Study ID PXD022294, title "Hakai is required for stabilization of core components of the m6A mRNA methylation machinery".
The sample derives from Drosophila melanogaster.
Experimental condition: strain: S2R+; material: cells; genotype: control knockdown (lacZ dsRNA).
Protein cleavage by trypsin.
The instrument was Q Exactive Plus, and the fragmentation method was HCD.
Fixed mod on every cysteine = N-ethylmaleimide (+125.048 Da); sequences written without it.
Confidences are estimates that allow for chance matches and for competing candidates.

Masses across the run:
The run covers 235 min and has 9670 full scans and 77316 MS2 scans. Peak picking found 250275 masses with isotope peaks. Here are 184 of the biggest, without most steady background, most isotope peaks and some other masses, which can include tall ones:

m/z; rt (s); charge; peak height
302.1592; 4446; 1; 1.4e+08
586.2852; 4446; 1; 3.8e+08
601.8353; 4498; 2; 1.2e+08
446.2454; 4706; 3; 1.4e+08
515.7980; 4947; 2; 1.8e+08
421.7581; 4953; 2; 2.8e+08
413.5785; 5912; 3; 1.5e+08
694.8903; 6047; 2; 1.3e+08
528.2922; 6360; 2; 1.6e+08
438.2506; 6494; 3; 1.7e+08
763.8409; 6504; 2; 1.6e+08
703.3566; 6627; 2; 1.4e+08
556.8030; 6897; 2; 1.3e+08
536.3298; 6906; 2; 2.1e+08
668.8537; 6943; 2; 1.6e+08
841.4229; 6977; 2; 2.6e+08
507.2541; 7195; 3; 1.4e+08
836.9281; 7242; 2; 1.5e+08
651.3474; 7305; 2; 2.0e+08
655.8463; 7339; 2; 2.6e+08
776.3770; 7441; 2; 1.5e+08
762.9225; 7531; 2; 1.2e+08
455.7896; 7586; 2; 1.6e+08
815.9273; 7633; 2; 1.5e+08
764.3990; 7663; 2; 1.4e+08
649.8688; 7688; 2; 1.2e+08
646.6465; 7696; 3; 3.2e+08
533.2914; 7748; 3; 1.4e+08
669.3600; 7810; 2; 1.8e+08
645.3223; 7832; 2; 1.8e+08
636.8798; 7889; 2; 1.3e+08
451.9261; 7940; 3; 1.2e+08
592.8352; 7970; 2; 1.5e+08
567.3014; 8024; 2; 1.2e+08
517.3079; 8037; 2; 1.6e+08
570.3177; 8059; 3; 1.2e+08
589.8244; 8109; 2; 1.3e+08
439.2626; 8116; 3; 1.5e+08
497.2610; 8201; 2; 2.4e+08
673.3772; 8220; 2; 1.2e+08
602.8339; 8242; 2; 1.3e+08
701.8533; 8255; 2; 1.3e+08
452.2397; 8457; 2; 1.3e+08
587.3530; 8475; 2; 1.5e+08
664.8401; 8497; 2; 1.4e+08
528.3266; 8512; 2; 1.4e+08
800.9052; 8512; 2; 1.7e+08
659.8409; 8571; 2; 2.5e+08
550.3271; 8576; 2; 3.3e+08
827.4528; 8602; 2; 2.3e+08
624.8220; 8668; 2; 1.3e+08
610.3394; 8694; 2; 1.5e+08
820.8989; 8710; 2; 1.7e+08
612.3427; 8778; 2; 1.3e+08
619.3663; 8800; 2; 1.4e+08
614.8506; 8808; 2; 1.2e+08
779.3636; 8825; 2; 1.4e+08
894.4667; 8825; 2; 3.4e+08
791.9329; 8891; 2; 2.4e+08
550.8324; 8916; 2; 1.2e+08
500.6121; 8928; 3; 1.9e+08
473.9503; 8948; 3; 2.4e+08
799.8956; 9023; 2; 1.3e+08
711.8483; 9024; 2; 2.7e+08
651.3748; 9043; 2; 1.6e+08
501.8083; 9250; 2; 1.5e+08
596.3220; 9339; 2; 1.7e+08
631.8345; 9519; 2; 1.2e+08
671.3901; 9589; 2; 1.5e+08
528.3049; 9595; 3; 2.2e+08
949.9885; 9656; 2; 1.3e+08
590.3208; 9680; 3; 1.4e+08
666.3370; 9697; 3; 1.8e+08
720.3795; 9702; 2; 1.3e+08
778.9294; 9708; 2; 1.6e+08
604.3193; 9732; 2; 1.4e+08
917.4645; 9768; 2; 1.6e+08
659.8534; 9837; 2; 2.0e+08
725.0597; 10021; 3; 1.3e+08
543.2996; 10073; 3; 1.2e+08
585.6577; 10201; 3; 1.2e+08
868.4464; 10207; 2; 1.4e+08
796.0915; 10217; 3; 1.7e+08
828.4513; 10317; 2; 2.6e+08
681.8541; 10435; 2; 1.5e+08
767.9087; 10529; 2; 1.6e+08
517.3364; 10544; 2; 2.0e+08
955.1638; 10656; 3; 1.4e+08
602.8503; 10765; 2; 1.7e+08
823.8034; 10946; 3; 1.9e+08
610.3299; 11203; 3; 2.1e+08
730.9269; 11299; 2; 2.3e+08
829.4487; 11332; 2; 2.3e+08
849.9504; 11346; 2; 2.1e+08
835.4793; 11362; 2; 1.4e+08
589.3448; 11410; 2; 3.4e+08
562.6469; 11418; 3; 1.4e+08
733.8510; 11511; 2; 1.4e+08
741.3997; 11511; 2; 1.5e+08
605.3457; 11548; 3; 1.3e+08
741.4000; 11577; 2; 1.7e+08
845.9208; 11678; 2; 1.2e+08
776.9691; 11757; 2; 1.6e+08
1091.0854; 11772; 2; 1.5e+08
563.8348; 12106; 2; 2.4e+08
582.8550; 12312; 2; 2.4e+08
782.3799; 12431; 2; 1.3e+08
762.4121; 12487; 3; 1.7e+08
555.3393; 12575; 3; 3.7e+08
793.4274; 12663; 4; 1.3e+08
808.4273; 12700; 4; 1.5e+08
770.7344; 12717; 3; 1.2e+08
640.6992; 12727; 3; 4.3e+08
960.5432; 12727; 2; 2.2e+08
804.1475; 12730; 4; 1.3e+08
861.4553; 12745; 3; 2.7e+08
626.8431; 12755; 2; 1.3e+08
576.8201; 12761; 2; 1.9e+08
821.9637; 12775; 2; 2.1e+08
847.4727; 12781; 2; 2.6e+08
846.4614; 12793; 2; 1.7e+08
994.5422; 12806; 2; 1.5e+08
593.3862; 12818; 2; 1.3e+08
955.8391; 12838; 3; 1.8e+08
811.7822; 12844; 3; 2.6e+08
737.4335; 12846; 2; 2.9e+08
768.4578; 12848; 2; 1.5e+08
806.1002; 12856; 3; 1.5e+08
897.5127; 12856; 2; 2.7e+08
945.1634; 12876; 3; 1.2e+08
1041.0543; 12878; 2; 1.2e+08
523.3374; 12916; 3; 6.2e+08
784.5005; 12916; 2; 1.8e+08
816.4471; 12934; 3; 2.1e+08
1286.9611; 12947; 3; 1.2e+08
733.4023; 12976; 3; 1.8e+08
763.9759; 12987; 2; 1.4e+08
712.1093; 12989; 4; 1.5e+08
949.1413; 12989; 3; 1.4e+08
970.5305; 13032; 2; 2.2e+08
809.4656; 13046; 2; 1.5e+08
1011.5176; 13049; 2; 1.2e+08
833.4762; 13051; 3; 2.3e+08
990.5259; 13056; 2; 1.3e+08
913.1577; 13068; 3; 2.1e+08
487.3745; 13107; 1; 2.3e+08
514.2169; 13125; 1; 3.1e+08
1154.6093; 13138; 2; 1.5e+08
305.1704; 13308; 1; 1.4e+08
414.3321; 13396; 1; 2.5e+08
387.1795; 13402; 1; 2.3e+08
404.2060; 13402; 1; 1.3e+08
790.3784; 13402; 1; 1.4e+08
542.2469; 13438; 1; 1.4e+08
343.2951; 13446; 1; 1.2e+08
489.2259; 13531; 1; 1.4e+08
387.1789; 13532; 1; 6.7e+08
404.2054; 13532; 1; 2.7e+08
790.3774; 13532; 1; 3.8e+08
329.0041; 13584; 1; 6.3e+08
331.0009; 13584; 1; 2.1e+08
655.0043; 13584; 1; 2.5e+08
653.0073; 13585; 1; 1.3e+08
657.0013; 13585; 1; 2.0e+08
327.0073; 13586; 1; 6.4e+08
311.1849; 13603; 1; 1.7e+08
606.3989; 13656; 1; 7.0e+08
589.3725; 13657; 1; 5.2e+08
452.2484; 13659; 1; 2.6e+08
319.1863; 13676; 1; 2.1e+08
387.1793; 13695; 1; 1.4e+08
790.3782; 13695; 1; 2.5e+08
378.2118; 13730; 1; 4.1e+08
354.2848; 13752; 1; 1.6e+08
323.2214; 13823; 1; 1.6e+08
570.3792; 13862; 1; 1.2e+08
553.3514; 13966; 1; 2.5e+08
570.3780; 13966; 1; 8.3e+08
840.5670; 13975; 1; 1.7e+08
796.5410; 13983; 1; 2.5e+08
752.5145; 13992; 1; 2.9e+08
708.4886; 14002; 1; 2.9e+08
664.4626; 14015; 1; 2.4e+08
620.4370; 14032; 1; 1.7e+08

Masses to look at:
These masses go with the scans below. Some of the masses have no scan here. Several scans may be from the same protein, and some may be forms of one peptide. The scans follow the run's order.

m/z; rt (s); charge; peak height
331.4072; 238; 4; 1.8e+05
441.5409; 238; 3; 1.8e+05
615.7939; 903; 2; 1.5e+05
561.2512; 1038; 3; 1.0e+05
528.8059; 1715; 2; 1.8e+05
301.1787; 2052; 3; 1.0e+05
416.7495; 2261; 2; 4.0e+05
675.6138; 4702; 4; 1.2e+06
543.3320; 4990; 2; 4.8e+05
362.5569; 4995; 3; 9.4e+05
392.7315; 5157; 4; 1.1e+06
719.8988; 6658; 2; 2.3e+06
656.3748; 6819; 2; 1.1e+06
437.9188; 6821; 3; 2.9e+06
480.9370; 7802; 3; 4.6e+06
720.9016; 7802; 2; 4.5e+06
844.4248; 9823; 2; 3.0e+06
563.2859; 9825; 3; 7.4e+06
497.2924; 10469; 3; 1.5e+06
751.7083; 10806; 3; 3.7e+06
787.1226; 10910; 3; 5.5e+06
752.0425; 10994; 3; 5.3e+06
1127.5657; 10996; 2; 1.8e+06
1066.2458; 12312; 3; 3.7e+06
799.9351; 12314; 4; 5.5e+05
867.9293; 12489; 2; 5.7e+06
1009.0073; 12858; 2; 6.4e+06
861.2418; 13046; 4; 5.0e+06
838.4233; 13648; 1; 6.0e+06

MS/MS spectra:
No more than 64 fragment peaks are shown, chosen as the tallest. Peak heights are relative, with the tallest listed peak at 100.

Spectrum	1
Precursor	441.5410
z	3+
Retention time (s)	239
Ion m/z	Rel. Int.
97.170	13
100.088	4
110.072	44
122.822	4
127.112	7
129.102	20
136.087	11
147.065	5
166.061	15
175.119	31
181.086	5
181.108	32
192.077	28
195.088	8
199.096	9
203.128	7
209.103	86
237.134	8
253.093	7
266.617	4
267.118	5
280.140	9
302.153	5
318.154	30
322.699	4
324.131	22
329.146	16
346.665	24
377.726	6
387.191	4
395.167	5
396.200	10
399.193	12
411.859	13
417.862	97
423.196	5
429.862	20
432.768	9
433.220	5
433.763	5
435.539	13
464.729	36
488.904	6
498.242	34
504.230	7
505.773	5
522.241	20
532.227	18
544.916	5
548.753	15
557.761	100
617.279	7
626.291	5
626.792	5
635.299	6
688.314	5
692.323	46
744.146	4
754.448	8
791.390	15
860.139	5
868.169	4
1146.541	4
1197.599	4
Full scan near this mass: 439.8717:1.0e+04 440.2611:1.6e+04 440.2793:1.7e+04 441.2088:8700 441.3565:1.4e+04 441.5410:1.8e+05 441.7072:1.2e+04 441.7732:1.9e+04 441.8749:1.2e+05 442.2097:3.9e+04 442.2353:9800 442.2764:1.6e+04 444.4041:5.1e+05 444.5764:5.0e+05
Peak labels:
ion	m/z
y1 +R	175.12
y4 +GHE	498.24
y5 +H	635.30
y5 2+	318.15
y6 +G	692.32
y6 2+	346.67
y7 +V	791.39
y7 2+	396.20
y8 2+ +H	464.73
y9 2+ +D	522.24
y10 2+ +A	557.76
y11 2+ +H	626.29
y11 3+	417.86
b2 +AH	209.10
b3 +A	280.14
b4 +D	395.17
b5 +H	532.23
b5 2+	266.62
b7 +VG	688.31
y7-H2O 2+	387.19
y10-H2O 2+	548.75
a2	181.11
a5	504.23
precursor-H2O 3+	435.54
internal GH	195.09
internal HV	237.13
internal DH	253.09
internal HAD	324.13
internal ADHV	423.20
imm H	110.07
y11 2+ isotope	626.79
Interpretation: AHADHVGHGHER (0.99)
Protein: Uncharacterized protein, isoform B (Dmel\CG10600, B7YZX6)

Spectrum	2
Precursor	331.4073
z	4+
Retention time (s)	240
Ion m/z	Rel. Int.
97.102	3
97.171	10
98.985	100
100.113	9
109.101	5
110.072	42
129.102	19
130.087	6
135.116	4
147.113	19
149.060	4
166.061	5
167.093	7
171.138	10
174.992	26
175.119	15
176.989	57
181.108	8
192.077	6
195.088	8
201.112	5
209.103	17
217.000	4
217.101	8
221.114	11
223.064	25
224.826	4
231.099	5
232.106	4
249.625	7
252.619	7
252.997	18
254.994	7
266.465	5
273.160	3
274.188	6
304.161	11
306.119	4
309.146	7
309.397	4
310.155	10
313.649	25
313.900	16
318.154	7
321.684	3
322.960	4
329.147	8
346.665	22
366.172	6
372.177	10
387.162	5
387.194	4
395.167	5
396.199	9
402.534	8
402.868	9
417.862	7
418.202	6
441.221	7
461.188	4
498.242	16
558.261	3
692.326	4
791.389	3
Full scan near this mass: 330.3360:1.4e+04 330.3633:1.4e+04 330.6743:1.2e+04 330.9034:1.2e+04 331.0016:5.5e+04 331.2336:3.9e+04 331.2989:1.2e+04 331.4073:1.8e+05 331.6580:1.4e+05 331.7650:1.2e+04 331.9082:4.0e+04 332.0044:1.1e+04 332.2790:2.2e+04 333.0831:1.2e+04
The same neutral mass as scan 1, at another charge and at about the same time. Recurring here: that scan's y1, y4, y5 2+, y6, y6 2+, y7, y7 2+ and y11 3+.
Peak labels:
ion	m/z
y1 +R	175.12
y2 +E	304.16
y3 +H	441.22
y3 2+	221.11
y4 +G	498.24
y4 2+	249.63
y5 2+ +H	318.15
y6 +G	692.33
y6 2+	346.67
y7 +V	791.39
y7 2+	396.20
y8 3+ +H	310.16
y10 3+ +AD	372.18
y11 3+ +H	417.86
y11 4+	313.65
b2 +AH	209.10
b4 +AD	395.17
y5-H2O 2+	309.15
y7-H2O 2+	387.19
a2	181.11
internal HADH	461.19
imm H	110.07
y11 4+ isotope	313.90
Interpretation: AHADHVGHGHER (0.99)
Protein: Uncharacterized protein, isoform B (Dmel\CG10600, B7YZX6)

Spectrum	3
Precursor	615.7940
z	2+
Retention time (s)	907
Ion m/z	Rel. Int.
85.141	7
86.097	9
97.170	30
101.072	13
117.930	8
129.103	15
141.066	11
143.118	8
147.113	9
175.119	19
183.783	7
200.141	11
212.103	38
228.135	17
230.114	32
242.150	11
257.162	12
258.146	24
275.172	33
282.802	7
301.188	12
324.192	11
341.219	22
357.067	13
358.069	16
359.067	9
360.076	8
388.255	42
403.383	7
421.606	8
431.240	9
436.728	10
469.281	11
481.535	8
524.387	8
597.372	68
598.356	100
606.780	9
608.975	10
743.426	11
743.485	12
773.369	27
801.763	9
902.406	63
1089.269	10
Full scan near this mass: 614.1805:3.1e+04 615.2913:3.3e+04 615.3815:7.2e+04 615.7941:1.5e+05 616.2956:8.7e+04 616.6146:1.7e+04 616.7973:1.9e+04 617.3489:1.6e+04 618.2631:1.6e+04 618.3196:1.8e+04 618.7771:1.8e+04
Peak labels:
ion	m/z
y1 +R	175.12
y4 +ANA	431.24
y7 +NNN	773.37
y8 +E	902.41
b3 +ASA	230.11
b2-H2O	141.07
b3-H2O	212.10
internal SAV	258.15
Interpretation: ASAVENNNANAR (0.90)
Protein: Uncharacterized protein, isoform B (Dmel\CG10600, B7YZX6)

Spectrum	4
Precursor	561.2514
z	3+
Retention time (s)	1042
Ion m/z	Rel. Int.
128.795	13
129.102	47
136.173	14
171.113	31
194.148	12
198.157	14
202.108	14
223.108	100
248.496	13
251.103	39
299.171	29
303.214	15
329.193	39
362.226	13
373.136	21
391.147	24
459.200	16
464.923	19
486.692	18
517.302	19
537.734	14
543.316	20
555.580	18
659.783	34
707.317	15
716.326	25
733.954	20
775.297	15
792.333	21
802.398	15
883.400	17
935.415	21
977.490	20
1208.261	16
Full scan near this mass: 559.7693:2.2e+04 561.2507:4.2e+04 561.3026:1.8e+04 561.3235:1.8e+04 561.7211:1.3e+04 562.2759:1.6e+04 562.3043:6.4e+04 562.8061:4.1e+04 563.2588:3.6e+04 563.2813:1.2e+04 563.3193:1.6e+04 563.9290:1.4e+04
Peak labels:
ion	m/z
y8	883.40
y13 2+	659.78
y14 2+ +L	716.33
b2 +SY	251.10
y1-H2O	129.10
y14-H2O 2+	707.32
a2	223.11
precursor-NH3 3+	555.58
Interpretation: SYLSSSSSSSSSNHHK (0.60)
Protein: Uncharacterized protein, isoform B (Dmel\CG10600, B7YZX6), if the peptide is right

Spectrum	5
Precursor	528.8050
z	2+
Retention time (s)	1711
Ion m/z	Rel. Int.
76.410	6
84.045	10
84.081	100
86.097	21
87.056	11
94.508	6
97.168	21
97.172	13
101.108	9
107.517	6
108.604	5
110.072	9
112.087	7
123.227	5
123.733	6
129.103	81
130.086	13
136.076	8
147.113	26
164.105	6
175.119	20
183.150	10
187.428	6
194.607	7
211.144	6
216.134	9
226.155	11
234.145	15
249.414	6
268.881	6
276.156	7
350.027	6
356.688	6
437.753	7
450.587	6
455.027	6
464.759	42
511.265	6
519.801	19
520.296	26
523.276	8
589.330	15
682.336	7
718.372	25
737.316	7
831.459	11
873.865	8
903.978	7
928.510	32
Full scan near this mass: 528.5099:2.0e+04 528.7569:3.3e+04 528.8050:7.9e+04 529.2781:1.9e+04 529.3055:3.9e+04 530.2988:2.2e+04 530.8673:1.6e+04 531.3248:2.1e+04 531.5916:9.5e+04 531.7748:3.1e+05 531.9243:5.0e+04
Peak labels:
ion	m/z
y1 +K	147.11
y2 +S	234.15
y7	589.33
y8 +E	718.37
y9 +L	831.46
y10 +P	928.51
y10 2+	464.76
b2 +KP	226.16
y1-H2O	129.10
y1-NH3	130.09
y2-H2O	216.13
a1	101.11
precursor-H2O 2+	519.80
precursor-NH3 2+	520.30
imm E-H2O	84.05
imm K-NH3	84.08
imm L/I	86.10
Interpretation: KPLEGAVGASK (0.99)
Protein: Uncharacterized protein, isoform B (Dmel\CG10600, B7YZX6)

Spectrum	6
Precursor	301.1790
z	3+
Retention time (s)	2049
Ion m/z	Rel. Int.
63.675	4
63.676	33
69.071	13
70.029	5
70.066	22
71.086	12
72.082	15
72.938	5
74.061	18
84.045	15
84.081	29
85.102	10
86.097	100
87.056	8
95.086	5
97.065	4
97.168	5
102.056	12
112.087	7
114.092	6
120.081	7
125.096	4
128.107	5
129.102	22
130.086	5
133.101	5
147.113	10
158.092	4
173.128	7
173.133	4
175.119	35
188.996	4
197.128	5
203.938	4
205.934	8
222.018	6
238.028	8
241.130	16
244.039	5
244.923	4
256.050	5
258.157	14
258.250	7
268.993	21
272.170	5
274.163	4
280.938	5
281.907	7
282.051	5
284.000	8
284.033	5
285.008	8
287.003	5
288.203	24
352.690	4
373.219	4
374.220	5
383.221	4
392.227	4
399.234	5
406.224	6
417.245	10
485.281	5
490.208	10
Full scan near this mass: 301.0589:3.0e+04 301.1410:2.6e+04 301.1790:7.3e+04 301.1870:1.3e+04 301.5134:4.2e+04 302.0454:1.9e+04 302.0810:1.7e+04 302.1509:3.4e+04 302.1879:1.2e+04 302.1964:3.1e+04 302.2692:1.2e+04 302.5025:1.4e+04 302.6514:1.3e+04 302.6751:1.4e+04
Peak labels:
ion	m/z
y1 +R	175.12
y2 +L	288.20
y3 +E	417.25
b2 +TR	258.16
b4 +IN	485.28
y1-NH3	158.09
y3-H2O	399.23
y6-NH3 2+	392.23
b2-NH3	241.13
a1	74.06
imm E-H2O	84.05
imm L/I	86.10
imm N	87.06
imm E	102.06
imm R-NH3	112.09
Interpretation: TRINELR (0.95)
Protein: Uncharacterized protein, isoform B (Dmel\CG10600, B7YZX6)

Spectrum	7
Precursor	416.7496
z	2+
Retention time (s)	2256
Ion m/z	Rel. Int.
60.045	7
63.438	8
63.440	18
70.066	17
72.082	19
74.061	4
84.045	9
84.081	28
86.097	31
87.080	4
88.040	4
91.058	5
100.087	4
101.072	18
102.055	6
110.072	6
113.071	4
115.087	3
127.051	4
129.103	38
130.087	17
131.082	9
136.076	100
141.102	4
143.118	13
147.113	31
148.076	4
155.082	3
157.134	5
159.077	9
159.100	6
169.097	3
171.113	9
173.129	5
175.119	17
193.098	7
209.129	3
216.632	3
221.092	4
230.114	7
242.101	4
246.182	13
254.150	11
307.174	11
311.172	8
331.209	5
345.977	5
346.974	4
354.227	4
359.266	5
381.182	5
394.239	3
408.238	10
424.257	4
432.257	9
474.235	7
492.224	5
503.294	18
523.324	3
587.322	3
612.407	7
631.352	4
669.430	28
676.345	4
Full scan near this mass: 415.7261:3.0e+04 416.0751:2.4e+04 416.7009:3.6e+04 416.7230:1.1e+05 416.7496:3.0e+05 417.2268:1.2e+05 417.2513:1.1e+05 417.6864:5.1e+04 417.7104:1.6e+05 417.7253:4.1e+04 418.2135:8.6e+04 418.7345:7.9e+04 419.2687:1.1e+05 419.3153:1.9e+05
Peak labels:
ion	m/z
y1 +K	147.11
y2 +V	246.18
y3 +L	359.27
b4	474.24
b5 +L	587.32
y1-H2O	129.10
y1-NH3	130.09
a1	74.06
precursor-NH3 2+	408.24
imm S	60.05
imm V	72.08
imm E-H2O	84.05
imm K-NH3	84.08
imm L/I	86.10
imm E	102.06
Interpretation: TSRELVK (0.35)
Protein: CG8326-PA (CG8326, B4F5J5), if the peptide is right

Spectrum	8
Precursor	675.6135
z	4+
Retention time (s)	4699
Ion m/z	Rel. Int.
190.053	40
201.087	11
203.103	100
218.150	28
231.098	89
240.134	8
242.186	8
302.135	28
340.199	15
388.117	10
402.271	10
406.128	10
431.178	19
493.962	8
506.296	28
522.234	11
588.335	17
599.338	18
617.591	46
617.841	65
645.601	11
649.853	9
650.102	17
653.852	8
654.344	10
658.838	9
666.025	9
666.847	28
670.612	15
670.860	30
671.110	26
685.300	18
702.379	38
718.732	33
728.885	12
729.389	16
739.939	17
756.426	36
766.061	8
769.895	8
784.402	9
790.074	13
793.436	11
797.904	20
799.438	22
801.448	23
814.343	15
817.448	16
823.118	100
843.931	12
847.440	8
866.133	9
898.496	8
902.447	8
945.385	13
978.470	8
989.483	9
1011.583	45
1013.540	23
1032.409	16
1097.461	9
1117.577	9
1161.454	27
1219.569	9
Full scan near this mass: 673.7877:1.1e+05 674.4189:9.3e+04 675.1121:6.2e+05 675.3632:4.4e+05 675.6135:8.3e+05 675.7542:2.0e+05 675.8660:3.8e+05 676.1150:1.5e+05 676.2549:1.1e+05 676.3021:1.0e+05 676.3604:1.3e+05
Peak labels:
ion	m/z
y2 +AK	218.15
y4 +AI	402.27
y6 +GE	588.34
y7 +N	702.38
y8 +V	801.45
y10 +PL	1011.58
y10 2+	506.30
y14 2+	739.94
y17 2+ +STE	898.50
y17 3+	599.34
y19 2+ +TE	1013.54
y20 3+ +K	718.73
y21 3+ +I	756.43
y22 3+ +E	799.44
y23 3+ +A	823.12
y23 4+	617.59
y24 3+ +E	866.13
y24 4+	649.85
b2 +TE	231.10
b3 +A	302.14
b4 +E	431.18
b8	902.45
b9 +S	989.48
b11 +TE	1219.57
b15 2+	843.93
b18 3+ +PLV	666.03
b21 3+ +NGE	766.06
b6-H2O	654.34
a2	203.10
precursor-H2O 4+	670.61
precursor-NH3 4+	670.86
internal EA	201.09
internal IK	242.19
internal KPN	340.20
y23 4+ isotope	617.84
y24 4+ isotope	650.10
precursor-NH3 4+ isotope	671.11
Interpretation: TEAEIKTESTEKPNKPLVNGEAIAK at M+2 (0.99)
Protein: Uncharacterized protein, isoform B (Dmel\CG10600, B7YZX6)

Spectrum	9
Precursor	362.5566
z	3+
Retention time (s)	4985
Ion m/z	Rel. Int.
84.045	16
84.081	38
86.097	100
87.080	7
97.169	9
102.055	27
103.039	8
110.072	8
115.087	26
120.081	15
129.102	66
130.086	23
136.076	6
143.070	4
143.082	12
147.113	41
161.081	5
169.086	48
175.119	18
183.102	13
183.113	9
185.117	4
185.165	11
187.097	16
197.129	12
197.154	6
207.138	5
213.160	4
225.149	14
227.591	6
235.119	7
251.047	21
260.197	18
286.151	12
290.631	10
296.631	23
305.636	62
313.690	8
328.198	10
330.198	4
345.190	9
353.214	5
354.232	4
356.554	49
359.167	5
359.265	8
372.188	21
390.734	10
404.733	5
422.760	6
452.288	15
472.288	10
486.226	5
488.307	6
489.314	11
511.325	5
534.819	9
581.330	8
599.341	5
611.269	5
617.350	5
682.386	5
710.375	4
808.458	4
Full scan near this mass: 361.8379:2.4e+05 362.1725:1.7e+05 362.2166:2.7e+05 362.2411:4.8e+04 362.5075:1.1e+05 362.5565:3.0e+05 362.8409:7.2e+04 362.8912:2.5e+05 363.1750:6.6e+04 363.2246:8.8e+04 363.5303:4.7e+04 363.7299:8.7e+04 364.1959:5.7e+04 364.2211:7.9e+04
Peak labels:
ion	m/z
y1 +K	147.11
y2 +I	260.20
y3 +V	359.27
y4 +E	488.31
y5 +E	617.35
y7 2+ +KV	422.76
y1-H2O	129.10
y1-NH3	130.09
y5-H2O	599.34
b3-NH3	353.21
b4-NH3	452.29
b5-NH3	581.33
b6-NH3	710.38
b7-H2O	808.46
b7-H2O 2+	404.73
precursor-H2O 3+	356.55
imm E-H2O	84.05
imm K-NH3	84.08
imm L/I	86.10
imm E	102.06
Interpretation: QIKVEEVIK (0.99)
Protein: Uncharacterized protein, isoform B (Dmel\CG10600, B7YZX6)

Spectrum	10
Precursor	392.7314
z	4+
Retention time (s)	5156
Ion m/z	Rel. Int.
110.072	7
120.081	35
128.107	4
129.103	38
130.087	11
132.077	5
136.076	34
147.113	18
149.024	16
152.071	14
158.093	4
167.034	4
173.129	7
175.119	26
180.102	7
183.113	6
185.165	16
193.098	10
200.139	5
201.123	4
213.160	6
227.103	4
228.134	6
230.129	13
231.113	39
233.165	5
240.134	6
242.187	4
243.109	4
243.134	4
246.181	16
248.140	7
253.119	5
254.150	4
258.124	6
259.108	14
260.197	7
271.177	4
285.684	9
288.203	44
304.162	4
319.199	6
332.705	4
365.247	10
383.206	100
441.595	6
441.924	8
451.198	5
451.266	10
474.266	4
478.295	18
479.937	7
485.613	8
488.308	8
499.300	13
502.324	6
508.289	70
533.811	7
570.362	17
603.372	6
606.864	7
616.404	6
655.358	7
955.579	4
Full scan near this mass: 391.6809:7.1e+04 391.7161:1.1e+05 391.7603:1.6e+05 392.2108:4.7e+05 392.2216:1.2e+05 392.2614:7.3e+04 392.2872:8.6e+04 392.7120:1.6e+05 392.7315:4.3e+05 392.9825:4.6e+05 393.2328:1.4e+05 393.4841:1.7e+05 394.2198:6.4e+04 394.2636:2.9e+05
Peak labels:
ion	m/z
y1 +K	147.11
y2 +V	246.18
y4 +IE	488.31
y5 +K	616.40
y6 2+ +I	365.25
y8 +PE	955.58
y8 2+	478.30
y8 3+	319.20
y10 2+ +KE	606.86
y12 3+ +NQ	485.61
b2 +LN	228.13
y1-H2O	129.10
y1-NH3	130.09
y9-H2O 2+	533.81
a2	200.14
Interpretation: LNQKEPEIKIEVK (0.99)
Protein: Uncharacterized protein, isoform B (Dmel\CG10600, B7YZX6)

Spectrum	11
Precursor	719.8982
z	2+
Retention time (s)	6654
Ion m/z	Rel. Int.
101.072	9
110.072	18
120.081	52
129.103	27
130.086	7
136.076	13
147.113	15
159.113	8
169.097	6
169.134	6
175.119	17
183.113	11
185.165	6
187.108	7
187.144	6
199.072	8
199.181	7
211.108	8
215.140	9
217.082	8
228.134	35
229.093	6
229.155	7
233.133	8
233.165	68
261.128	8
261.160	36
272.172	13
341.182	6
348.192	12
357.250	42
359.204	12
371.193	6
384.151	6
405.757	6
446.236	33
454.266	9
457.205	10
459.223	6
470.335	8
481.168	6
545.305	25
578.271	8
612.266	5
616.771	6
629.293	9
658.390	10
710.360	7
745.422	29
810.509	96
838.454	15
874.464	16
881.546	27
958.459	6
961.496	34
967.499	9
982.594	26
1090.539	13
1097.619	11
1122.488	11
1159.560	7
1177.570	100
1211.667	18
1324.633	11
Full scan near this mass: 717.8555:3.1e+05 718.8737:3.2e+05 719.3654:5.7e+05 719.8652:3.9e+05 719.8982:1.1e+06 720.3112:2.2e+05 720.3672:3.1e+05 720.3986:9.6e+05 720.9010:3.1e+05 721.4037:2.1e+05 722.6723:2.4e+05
Peak labels:
ion	m/z
y1 +K	147.11
y3 +PL	357.25
y4 +L	470.34
y8	810.51
y8 2+	405.76
y9 +A	881.55
y10 +T	982.59
y11 +D	1097.62
y12 +N	1211.67
b2 +LN	228.13
b4 +ND	457.21
b6 +TA	629.29
y1-H2O	129.10
y1-NH3	130.09
b2-NH3	211.11
b6-NH3	612.27
internal TAPA	341.18
internal PATAL	454.27
Interpretation: LNNDTAPATALPLK (0.99)
Protein: Uncharacterized protein, isoform B (Dmel\CG10600, B7YZX6)

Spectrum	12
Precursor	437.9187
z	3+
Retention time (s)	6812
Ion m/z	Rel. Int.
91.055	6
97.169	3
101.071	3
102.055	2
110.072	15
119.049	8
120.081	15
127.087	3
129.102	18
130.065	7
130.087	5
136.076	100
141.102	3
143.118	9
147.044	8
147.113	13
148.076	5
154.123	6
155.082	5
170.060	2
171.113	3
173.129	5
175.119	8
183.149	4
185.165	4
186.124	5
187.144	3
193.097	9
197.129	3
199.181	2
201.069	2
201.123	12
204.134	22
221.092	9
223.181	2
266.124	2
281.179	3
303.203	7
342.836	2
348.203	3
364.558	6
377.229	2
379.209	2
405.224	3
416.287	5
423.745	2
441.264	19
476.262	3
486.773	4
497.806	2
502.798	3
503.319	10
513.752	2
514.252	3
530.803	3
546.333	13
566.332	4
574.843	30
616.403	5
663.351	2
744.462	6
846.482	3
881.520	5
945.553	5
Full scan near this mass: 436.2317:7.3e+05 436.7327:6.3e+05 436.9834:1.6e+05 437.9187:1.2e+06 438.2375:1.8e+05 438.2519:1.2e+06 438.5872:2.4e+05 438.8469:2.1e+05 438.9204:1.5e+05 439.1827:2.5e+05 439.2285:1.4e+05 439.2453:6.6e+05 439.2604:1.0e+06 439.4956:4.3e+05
Peak labels:
ion	m/z
y1 +K	147.11
y2 +G	204.13
y3 +V	303.20
y4 +L	416.29
y5 +S	503.32
y6 +I	616.40
y7 +Q	744.46
y8 +H	881.52
y8 2+	441.26
y9 2+ +L	497.81
y10 2+ +P	546.33
y10 3+	364.56
y11 2+ +G	574.84
b2 +YG	221.09
y1-H2O	129.10
y1-NH3	130.09
y2-H2O	186.12
y11-NH3 2+	566.33
a2	193.10
internal GP-CO	127.09
internal GP	155.08
internal IS-CO	173.13
internal IS	201.12
internal HQ	266.12
internal PLH	348.20
internal LHQ	379.21
internal GPLH	405.22
internal PLHQ	476.26
imm Q	101.07
imm H	110.07
imm Y	136.08
Interpretation: YGPLHQISLVGK (0.99)
Protein: Uncharacterized protein, isoform B (Dmel\CG10600, B7YZX6)

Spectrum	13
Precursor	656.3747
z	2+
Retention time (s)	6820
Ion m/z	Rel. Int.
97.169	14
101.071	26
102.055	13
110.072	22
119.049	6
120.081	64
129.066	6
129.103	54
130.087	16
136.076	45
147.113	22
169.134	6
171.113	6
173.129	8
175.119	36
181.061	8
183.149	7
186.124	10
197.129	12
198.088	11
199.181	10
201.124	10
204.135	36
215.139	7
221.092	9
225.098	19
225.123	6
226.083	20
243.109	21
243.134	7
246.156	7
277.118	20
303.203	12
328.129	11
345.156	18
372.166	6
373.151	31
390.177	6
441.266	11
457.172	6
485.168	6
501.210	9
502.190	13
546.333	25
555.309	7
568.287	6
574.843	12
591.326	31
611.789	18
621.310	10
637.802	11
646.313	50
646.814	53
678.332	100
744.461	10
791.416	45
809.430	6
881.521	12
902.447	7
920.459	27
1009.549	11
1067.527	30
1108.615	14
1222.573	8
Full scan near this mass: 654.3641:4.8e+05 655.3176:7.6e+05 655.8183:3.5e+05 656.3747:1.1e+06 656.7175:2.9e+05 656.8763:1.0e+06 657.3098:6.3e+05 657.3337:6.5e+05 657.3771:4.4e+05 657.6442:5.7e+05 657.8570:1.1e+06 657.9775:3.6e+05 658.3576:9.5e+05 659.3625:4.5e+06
The same neutral mass as scan 12, at another charge and at about the same time. Recurring here: scan 12's y1, y2, y3, y7, y8, y8 2+, y10 2+ and y11 2+.
Peak labels:
ion	m/z
y1 +K	147.11
y2 +G	204.14
y3 +V	303.20
y7	744.46
y8 +H	881.52
y8 2+	441.27
y10 2+ +PL	546.33
y11 2+ +G	574.84
b2 +YG	221.09
b5 +PLH	568.29
b7 +QI	809.43
b9 +SL	1009.55
b10 +V	1108.62
y1-H2O	129.10
y1-NH3	130.09
y2-H2O	186.12
b6-H2O	678.33
b7-H2O	791.42
imm Q	101.07
imm H	110.07
imm Y	136.08
Interpretation: YGPLHQISLVGK (0.99)
Protein: Uncharacterized protein, isoform B (Dmel\CG10600, B7YZX6)

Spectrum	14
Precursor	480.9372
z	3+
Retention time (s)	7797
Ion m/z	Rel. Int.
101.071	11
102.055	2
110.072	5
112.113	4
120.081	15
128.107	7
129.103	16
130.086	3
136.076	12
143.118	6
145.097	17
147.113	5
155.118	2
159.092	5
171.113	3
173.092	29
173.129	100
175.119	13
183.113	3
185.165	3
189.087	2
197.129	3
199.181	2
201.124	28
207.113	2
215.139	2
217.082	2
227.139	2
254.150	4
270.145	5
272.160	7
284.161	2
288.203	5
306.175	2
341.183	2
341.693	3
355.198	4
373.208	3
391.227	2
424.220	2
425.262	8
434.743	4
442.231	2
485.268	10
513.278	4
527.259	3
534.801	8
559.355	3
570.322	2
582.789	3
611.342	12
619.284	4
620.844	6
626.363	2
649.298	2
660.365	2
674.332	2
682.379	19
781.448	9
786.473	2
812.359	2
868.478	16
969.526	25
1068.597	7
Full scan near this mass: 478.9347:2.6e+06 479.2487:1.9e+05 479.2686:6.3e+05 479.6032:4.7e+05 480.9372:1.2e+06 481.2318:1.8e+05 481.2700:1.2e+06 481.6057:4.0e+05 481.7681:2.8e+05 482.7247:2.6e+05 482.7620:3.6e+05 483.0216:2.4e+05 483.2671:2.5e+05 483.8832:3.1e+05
Peak labels:
ion	m/z
y1 +R	175.12
y2 +L	288.20
y3 +H	425.26
y4 +W	611.34
y4 2+	306.18
y5 +A	682.38
y5 2+	341.69
y6 +V	781.45
y6 2+	391.23
y7 +S	868.48
y7 2+	434.74
y8 +T	969.53
y8 2+	485.27
y9 +V	1068.60
y9 2+	534.80
y10 2+ +A	570.32
y11 2+ +T	620.84
b2 +TV	201.12
b4 +TA	373.21
b2-H2O	183.11
b3-H2O	284.16
b4-H2O	355.20
a2	173.13
internal AV-CO	143.12
internal TA-CO	145.10
internal AV	171.11
internal TA	173.09
internal TS	189.09
internal VTA-H2O	254.15
internal VTA	272.16
imm H	110.07
imm W	159.09
Interpretation: TVTAVTSVAWHLR (0.99)
Protein: Uncharacterized protein, isoform B (Dmel\CG10600, B7YZX6)

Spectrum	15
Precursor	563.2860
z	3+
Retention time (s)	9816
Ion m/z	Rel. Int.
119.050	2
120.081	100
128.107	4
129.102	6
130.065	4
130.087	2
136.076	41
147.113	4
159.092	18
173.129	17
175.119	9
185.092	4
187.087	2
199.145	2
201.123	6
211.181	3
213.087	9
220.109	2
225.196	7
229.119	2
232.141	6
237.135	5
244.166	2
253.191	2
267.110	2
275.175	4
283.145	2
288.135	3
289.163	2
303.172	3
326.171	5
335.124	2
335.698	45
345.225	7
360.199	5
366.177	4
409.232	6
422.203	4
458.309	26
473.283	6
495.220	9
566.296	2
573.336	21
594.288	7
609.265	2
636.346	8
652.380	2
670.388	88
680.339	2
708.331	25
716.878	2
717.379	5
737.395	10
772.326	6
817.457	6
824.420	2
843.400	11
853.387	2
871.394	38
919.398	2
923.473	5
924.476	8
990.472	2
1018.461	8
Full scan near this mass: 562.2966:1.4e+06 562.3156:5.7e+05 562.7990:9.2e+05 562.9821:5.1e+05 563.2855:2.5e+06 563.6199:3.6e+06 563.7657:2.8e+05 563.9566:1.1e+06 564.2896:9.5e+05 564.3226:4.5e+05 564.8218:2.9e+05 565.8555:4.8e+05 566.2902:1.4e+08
Peak labels:
ion	m/z
y1 +R	175.12
y2 +G	232.14
y3 +L	345.23
y4 +L	458.31
y5 +D	573.34
y6 +P	670.39
y6 2+	335.70
y7 +F	817.46
y7 2+	409.23
b2 +VH	237.14
b3 +E	366.18
b4 +E	495.22
b5 +V	594.29
b7 +GG	708.33
b8 +Y	871.39
b9 +F	1018.46
y6-H2O	652.38
b8-H2O	853.39
a5	566.30
a7	680.34
a8	843.40
a9	990.47
internal PD-CO	185.09
internal PD	213.09
internal EV	229.12
internal HE	267.11
internal PDL	326.17
imm F	120.08
imm Y	136.08
Interpretation: VHEEVGGYFPDLLGR (0.99)
Protein: Uncharacterized protein, isoform B (Dmel\CG10600, B7YZX6)
Probable second peptide in the scan: SLWTYLANR, 2+, precursor 562.30. Ions: b2 201.12, y2 289.16, y3 360.20, y4 473.28, y5 636.35, y6 737.40, y7 923.47

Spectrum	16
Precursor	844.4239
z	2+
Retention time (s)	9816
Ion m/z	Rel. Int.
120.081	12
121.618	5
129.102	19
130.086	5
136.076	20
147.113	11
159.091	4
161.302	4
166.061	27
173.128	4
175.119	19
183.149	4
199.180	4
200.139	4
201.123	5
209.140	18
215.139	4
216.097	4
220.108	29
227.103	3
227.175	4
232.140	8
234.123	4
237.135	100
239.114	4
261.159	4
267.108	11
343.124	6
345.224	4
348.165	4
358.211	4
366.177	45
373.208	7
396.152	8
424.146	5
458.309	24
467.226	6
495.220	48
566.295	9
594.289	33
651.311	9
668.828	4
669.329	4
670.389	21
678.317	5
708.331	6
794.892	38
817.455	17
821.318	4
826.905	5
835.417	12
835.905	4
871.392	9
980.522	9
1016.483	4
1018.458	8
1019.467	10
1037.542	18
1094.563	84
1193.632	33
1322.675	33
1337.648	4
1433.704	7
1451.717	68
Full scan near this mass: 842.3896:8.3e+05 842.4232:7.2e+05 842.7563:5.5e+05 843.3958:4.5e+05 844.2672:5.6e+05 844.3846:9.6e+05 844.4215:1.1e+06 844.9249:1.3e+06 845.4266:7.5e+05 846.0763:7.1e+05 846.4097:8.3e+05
The same neutral mass as scan 15, in a different charge state and at about the same time. Recurring here: scan 15's b8, b9, y1, y2, y3, y4, y6 and y7.
Peak labels:
ion	m/z
y1 +R	175.12
y2 +G	232.14
y3 +L	345.22
y4 +L	458.31
y6 +PD	670.39
y7 +F	817.46
y8 +Y	980.52
y9 +G	1037.54
y10 +G	1094.56
y11 +V	1193.63
y12 +E	1322.68
y13 +E	1451.72
y14 2+ +H	794.89
b2 +VH	237.14
b3 +E	366.18
b4 +E	495.22
b5 +V	594.29
b6 +G	651.31
b7 +G	708.33
b8 +Y	871.39
b9 +F	1018.46
y13-H2O	1433.70
b3-H2O	348.17
a2	209.14
a4	467.23
a5	566.30
precursor-H2O 2+	835.42
precursor-NH3 2+	835.91
internal LL-CO	199.18
internal LL	227.18
internal HE-CO	239.11
internal HE	267.11
internal HEE	396.15
imm F	120.08
imm Y	136.08
b9 isotope	1019.47
Interpretation: VHEEVGGYFPDLLGR (0.99)
Protein: Uncharacterized protein, isoform B (Dmel\CG10600, B7YZX6)

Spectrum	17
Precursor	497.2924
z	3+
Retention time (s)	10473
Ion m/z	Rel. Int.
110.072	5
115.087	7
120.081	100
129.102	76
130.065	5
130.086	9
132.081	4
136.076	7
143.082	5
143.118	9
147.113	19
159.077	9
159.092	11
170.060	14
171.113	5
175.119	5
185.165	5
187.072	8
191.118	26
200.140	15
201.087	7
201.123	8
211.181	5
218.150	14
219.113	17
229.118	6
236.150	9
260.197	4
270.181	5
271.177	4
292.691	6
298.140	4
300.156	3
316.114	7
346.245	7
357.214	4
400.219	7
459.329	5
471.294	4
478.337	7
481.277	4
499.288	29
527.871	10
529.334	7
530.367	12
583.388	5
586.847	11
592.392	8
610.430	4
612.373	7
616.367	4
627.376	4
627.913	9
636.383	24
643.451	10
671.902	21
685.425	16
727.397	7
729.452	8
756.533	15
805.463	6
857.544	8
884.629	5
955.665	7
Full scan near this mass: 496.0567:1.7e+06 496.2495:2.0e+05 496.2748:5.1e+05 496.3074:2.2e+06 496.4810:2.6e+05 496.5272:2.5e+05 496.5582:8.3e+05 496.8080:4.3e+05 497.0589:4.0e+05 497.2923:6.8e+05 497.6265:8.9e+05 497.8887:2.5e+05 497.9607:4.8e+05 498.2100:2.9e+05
Peak labels:
ion	m/z
y1 +K	147.11
y2 +I	260.20
y5 +ENL	616.37
y6 +L	729.45
y7 +K	857.54
y9 2+ +TV	529.33
y10 2+ +D	586.85
y11 2+ +V	636.38
y12 2+ +A	671.90
b2 +FA	219.11
y1-H2O	129.10
y1-NH3	130.09
y11-H2O 2+	627.38
a2	191.12
imm F	120.08
Interpretation: FAVDTVKLENLIK (0.99)
Protein: Probable transaldolase (Taldo, Q9W1G0)

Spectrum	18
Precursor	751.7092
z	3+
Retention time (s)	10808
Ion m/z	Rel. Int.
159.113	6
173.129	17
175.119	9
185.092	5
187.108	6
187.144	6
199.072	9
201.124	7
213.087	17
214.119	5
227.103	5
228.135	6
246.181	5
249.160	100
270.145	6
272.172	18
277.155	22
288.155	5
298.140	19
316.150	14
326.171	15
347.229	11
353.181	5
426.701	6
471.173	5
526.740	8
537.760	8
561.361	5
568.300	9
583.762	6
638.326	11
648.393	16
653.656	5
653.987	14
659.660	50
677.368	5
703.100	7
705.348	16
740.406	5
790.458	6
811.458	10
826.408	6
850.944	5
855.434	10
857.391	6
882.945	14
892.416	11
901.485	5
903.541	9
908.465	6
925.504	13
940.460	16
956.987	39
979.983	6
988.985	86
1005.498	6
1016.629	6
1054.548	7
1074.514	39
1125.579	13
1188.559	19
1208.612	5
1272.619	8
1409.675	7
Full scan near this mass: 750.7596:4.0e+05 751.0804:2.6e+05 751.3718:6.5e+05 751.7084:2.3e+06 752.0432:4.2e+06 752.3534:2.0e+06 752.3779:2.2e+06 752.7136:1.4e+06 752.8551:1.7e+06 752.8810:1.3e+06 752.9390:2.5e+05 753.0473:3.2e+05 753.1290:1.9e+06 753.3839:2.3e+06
Peak labels:
ion	m/z
y2 +VK	246.18
y3 +T	347.23
y5 +TL	561.36
y6 +S	648.39
y7 +Y	811.46
y8 +N	925.50
y9 +E	1054.55
y10 +A	1125.58
y11 +M[Oxidation]	1272.62
y12 +H	1409.68
y12 2+	705.35
y14 2+ +LE	826.41
y15 2+ +L	882.95
y16 2+ +D	940.46
y17 2+ +P	988.99
y17 3+	659.66
b2 +YL	277.16
y8-NH3	908.47
y11-CH4SO	1208.61
y15-CH4SO 2+	850.94
y17-CH4SO 2+	956.99
y17-H2O 2+	979.98
a2	249.16
internal TV-CO	173.13
internal PD-CO	185.09
internal TV	201.12
internal PD	213.09
internal LPD	326.17
internal PDLLE	568.30
Interpretation: YLPDLLEHM[Oxidation]AENYSTLTVK (0.99)
Protein: Uncharacterized protein, isoform B (Dmel\CG10600, B7YZX6)

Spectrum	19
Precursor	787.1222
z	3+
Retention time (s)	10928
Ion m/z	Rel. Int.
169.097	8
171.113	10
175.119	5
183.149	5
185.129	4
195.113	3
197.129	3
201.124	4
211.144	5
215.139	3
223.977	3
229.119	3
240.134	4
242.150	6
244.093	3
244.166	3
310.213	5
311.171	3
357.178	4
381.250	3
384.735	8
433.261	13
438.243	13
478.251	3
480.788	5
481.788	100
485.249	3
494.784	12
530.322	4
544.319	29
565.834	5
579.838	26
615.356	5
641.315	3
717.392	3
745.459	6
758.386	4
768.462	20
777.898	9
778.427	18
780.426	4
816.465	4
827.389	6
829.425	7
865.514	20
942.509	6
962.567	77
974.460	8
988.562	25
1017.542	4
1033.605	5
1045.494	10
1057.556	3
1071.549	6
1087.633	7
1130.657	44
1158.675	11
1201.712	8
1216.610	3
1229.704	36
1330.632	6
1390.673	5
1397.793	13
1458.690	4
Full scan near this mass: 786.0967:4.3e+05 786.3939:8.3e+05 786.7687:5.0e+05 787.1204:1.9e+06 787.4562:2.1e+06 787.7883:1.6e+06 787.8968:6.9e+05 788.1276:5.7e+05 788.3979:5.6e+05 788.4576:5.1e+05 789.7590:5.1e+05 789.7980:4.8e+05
Peak labels:
ion	m/z
y4 2+	244.17
y7 +PPS	768.46
y7 2+	384.74
y8 +P	865.51
y8 2+	433.26
y9 +P	962.57
y9 2+	481.79
y10 +A	1033.61
y11 +P	1130.66
y11 2+	565.83
b4	485.25
b7 +PPV	778.43
b8 2+ +P	438.24
b9 +I	988.56
b9 2+	494.78
b10 +V	1087.63
b10 2+	544.32
b11 +A	1158.68
b11 2+	579.84
b12 +A	1229.70
b12 2+	615.36
b14 +PA	1397.79
a12	1201.71
internal AP	169.10
internal PI-CO	183.15
internal PP	195.11
internal PV	197.13
internal PI	211.14
internal AAP	240.13
internal VPI	310.21
internal AAPA	311.17
internal PIVA	381.25
Interpretation: SFLHPPVPIVAAPAPPPPSQIVK (0.99)
Protein: Uncharacterized protein, isoform B (Dmel\CG10600, B7YZX6)
Probable second peptide in the scan: IGADGLAFWYTTEK, 2+, precursor 786.39. Ions: b2 171.11, b3 242.15, b4 357.18, y4 478.25, y5 641.32, y6 827.39, y7 974.46, y8 1045.49, y11 1330.63, y13 1458.69

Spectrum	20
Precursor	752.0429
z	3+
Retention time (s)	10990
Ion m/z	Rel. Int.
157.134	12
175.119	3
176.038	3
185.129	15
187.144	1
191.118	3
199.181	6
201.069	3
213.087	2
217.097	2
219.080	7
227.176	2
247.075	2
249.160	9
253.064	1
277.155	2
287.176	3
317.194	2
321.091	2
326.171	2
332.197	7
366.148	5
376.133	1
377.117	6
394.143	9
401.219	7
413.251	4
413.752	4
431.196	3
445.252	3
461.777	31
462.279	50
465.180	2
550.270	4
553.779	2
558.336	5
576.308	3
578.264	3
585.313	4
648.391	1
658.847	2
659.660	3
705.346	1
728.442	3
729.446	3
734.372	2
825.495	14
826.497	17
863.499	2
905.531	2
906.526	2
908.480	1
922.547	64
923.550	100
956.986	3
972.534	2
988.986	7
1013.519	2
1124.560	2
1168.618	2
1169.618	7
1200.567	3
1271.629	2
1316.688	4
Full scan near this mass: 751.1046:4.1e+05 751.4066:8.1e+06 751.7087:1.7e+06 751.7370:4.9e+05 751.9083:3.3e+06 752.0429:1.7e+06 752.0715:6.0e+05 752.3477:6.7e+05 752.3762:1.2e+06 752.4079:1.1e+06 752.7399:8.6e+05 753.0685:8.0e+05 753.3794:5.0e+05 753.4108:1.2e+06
Peak labels:
ion	m/z
y6	648.39
y12 2+	705.35
y17 2+	988.99
y17 3+	659.66
b2 +YL	277.16
y8-NH3	908.48
y17-CH4SO 2+	956.99
a2	249.16
Interpretation: YLPDLLEHM[Oxidation]AENYSTLTVK at M+1 (0.40)
Protein: Uncharacterized protein, isoform B (Dmel\CG10600, B7YZX6), if the peptide is right

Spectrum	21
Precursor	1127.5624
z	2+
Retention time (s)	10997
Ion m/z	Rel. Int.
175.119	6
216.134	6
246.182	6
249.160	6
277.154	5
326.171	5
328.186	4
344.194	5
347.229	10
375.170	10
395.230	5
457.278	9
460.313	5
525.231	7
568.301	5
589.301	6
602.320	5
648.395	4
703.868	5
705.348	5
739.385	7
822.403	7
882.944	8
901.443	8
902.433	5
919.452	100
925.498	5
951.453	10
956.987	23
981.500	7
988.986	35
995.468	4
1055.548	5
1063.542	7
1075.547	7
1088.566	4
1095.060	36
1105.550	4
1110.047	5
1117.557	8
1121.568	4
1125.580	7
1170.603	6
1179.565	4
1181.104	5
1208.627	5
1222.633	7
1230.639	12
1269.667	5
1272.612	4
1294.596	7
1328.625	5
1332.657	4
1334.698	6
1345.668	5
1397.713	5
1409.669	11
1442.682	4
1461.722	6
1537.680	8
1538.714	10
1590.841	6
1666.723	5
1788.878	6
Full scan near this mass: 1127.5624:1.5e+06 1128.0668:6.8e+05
Peak labels:
ion	m/z
y2 +VK	246.18
y3 +T	347.23
y4 +L	460.31
y6 +ST	648.40
y8 +NY	925.50
y10 +AE	1125.58
y11 +M[Oxidation]	1272.61
y12 +H	1409.67
y12 2+	705.35
y13 +E	1538.71
y15 2+ +LL	882.94
y17 2+ +PD	988.99
b2 +YL	277.15
b5 +PDL	602.32
b8 +LEH	981.50
b11 +M[Oxidation]AE	1328.63
y12-CH4SO	1345.67
y17-CH4SO 2+	956.99
b17-H2O 2+	995.47
a2	249.16
precursor-CH4SO 2+	1095.06
internal LPD	326.17
internal PDLLE	568.30
Interpretation: YLPDLLEHM[Oxidation]AENYSTLTVK at M+1 (0.99)
Protein: Uncharacterized protein, isoform B (Dmel\CG10600, B7YZX6)

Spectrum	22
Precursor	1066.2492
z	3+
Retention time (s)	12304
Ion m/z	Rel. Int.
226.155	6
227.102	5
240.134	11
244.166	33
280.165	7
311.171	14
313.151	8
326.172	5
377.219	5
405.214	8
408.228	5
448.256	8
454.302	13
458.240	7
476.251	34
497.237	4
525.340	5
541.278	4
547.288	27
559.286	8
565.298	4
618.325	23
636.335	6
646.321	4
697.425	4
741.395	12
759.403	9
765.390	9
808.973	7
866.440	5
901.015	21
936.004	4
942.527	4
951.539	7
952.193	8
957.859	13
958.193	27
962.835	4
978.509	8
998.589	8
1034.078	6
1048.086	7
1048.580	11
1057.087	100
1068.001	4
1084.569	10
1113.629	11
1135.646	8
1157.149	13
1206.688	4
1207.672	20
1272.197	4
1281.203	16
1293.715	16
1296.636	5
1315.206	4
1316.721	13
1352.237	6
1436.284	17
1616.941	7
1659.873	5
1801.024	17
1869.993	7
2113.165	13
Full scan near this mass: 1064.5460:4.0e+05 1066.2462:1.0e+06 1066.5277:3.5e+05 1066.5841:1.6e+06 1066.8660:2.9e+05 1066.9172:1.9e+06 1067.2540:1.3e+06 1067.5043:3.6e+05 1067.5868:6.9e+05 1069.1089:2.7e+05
Peak labels:
ion	m/z
y2 +PK	244.17
y4 +PI	454.30
y5 +A	525.34
y7 +AT	697.43
y10 +STL	998.59
y11 +H	1135.65
y12 +A	1206.69
y13 +S	1293.72
y16 +PLI	1616.94
y16 2+	808.97
y18 +PS	1801.02
y18 2+	901.02
y19 2+ +T	951.54
y21 +PN	2113.17
y21 2+	1057.09
y22 2+ +L	1113.63
y23 2+ +S	1157.15
y24 2+ +T	1207.67
y25 2+ +F	1281.20
y26 2+ +A	1316.72
y27 2+ +A	1352.24
y29 2+ +PA	1436.28
y29 3+	957.86
b2 +EP	227.10
b3 +V	326.17
b6 +PAA	565.30
b7 +A	636.34
b11	1084.57
y2-H2O	226.16
y19-H2O 2+	942.53
y21-H2O 2+	1048.09
y21-NH3 2+	1048.58
y25-H2O 2+	1272.20
b4-H2O	405.21
b5-H2O	476.25
b6-H2O	547.29
b7-H2O	618.33
b8-H2O	765.39
b9-H2O	866.44
internal PAA	240.13
internal PAAA	311.17
internal PNT	313.15
internal PAAAF	458.24
internal PNTPS	497.24
internal PAAAFT	559.29
y29 3+ isotope	958.19
Interpretation: EPVPAAAFTSLPNTPSPLISAHSTLATAPIPK (0.99)
Protein: Uncharacterized protein, isoform B (Dmel\CG10600, B7YZX6)

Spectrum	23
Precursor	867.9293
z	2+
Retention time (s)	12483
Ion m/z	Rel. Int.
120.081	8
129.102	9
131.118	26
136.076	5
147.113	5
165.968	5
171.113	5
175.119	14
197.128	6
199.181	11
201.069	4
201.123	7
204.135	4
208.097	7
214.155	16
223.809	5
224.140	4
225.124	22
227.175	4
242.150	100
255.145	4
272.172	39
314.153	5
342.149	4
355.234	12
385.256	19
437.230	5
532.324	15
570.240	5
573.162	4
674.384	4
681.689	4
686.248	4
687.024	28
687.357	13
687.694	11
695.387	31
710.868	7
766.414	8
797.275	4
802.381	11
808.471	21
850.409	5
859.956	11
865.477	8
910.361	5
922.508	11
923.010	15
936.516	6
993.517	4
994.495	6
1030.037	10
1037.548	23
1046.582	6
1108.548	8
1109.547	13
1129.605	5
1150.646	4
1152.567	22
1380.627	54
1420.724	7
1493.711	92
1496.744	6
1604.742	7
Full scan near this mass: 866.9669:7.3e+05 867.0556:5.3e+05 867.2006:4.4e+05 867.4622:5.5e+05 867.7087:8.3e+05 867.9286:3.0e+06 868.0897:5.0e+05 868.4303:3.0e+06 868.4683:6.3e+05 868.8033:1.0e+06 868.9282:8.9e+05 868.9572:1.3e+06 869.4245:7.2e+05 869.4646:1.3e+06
Peak labels:
ion	m/z
y1 +R	175.12
y2 +P	272.17
y3 +L	385.26
y4 +F	532.32
y5 +Y	695.39
y6 +I	808.47
y8 +ND	1037.55
y9 +D	1152.57
y10 +C	1380.63
y11 +L	1493.71
b2 +IQ	242.15
b3 +L	355.23
y2-NH3	255.15
y12-NH3	1604.74
y12-H2O 2+	802.38
b2-H2O	224.14
b2-NH3	225.12
b7-NH3	910.36
a2	214.16
internal LC-CO	314.15
internal LC	342.15
internal CDND	573.16
imm F	120.08
imm Y	136.08
Interpretation: IQLCDNDIYFLPR (0.99)
Protein: Uncharacterized protein, isoform B (Dmel\CG10600, B7YZX6)

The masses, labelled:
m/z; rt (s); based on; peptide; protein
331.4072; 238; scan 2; AHADHVGHGHER; Uncharacterized protein, isoform B (B7YZX6)
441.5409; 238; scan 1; AHADHVGHGHER; Uncharacterized protein, isoform B (B7YZX6)
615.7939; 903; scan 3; ASAVENNNANAR; Uncharacterized protein, isoform B (B7YZX6)
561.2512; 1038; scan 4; SYLSSSSSSSSSNHHK (uncertain); Uncharacterized protein, isoform B (B7YZX6), if the peptide is right
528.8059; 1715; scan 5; KPLEGAVGASK; Uncharacterized protein, isoform B (B7YZX6)
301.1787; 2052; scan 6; TRINELR; Uncharacterized protein, isoform B (B7YZX6)
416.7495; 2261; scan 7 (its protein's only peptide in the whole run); TSRELVK (only a guess); CG8326-PA (B4F5J5), if the peptide is right (rests on one peptide)
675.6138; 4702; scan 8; TEAEIKTESTEKPNKPLVNGEAIAK at M+2; Uncharacterized protein, isoform B (B7YZX6)
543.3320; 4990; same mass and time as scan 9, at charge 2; QIKVEEVIK; Uncharacterized protein, isoform B (B7YZX6)
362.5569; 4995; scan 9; QIKVEEVIK; Uncharacterized protein, isoform B (B7YZX6)
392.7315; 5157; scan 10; LNQKEPEIKIEVK; Uncharacterized protein, isoform B (B7YZX6)
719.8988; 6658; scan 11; LNNDTAPATALPLK; Uncharacterized protein, isoform B (B7YZX6)
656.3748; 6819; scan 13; YGPLHQISLVGK; Uncharacterized protein, isoform B (B7YZX6)
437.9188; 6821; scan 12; YGPLHQISLVGK; Uncharacterized protein, isoform B (B7YZX6)
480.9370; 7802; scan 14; TVTAVTSVAWHLR; Uncharacterized protein, isoform B (B7YZX6)
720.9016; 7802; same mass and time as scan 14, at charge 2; TVTAVTSVAWHLR; Uncharacterized protein, isoform B (B7YZX6)
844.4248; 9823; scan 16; VHEEVGGYFPDLLGR; Uncharacterized protein, isoform B (B7YZX6)
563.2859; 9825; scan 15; VHEEVGGYFPDLLGR; Uncharacterized protein, isoform B (B7YZX6)
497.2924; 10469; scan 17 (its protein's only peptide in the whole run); FAVDTVKLENLIK; Taldo (rests on one peptide)
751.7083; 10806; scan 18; YLPDLLEHM[Oxidation]AENYSTLTVK; Uncharacterized protein, isoform B (B7YZX6)
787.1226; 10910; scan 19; SFLHPPVPIVAAPAPPPPSQIVK; Uncharacterized protein, isoform B (B7YZX6)
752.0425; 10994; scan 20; YLPDLLEHM[Oxidation]AENYSTLTVK at M+1 (only a guess); Uncharacterized protein, isoform B (B7YZX6), if the peptide is right
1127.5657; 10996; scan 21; YLPDLLEHM[Oxidation]AENYSTLTVK at M+1; Uncharacterized protein, isoform B (B7YZX6)
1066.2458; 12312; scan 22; EPVPAAAFTSLPNTPSPLISAHSTLATAPIPK; Uncharacterized protein, isoform B (B7YZX6)
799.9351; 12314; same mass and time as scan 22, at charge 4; EPVPAAAFTSLPNTPSPLISAHSTLATAPIPK; Uncharacterized protein, isoform B (B7YZX6)
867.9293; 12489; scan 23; IQLCDNDIYFLPR; Uncharacterized protein, isoform B (B7YZX6)
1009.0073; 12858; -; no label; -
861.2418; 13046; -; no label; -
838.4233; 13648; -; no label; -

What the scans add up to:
- Scans 1, 2, 3, 5, 6, 8, 9, 10, 11, 12, 13, 14, 15, 16, 18, 19, 21, 22 and 23: 15 peptides of Uncharacterized protein, isoform B (Dmel\CG10600, B7YZX6). These scans cover residues 30-40, 52-63, 346-354, 378-402, 600-618, 651-677, 734-740, 762-773, 849-861, 869-881, 1083-1096, 1133-1145 and 1216-1270 of its 1406 residues. Scans 4 and 20 may belong here too.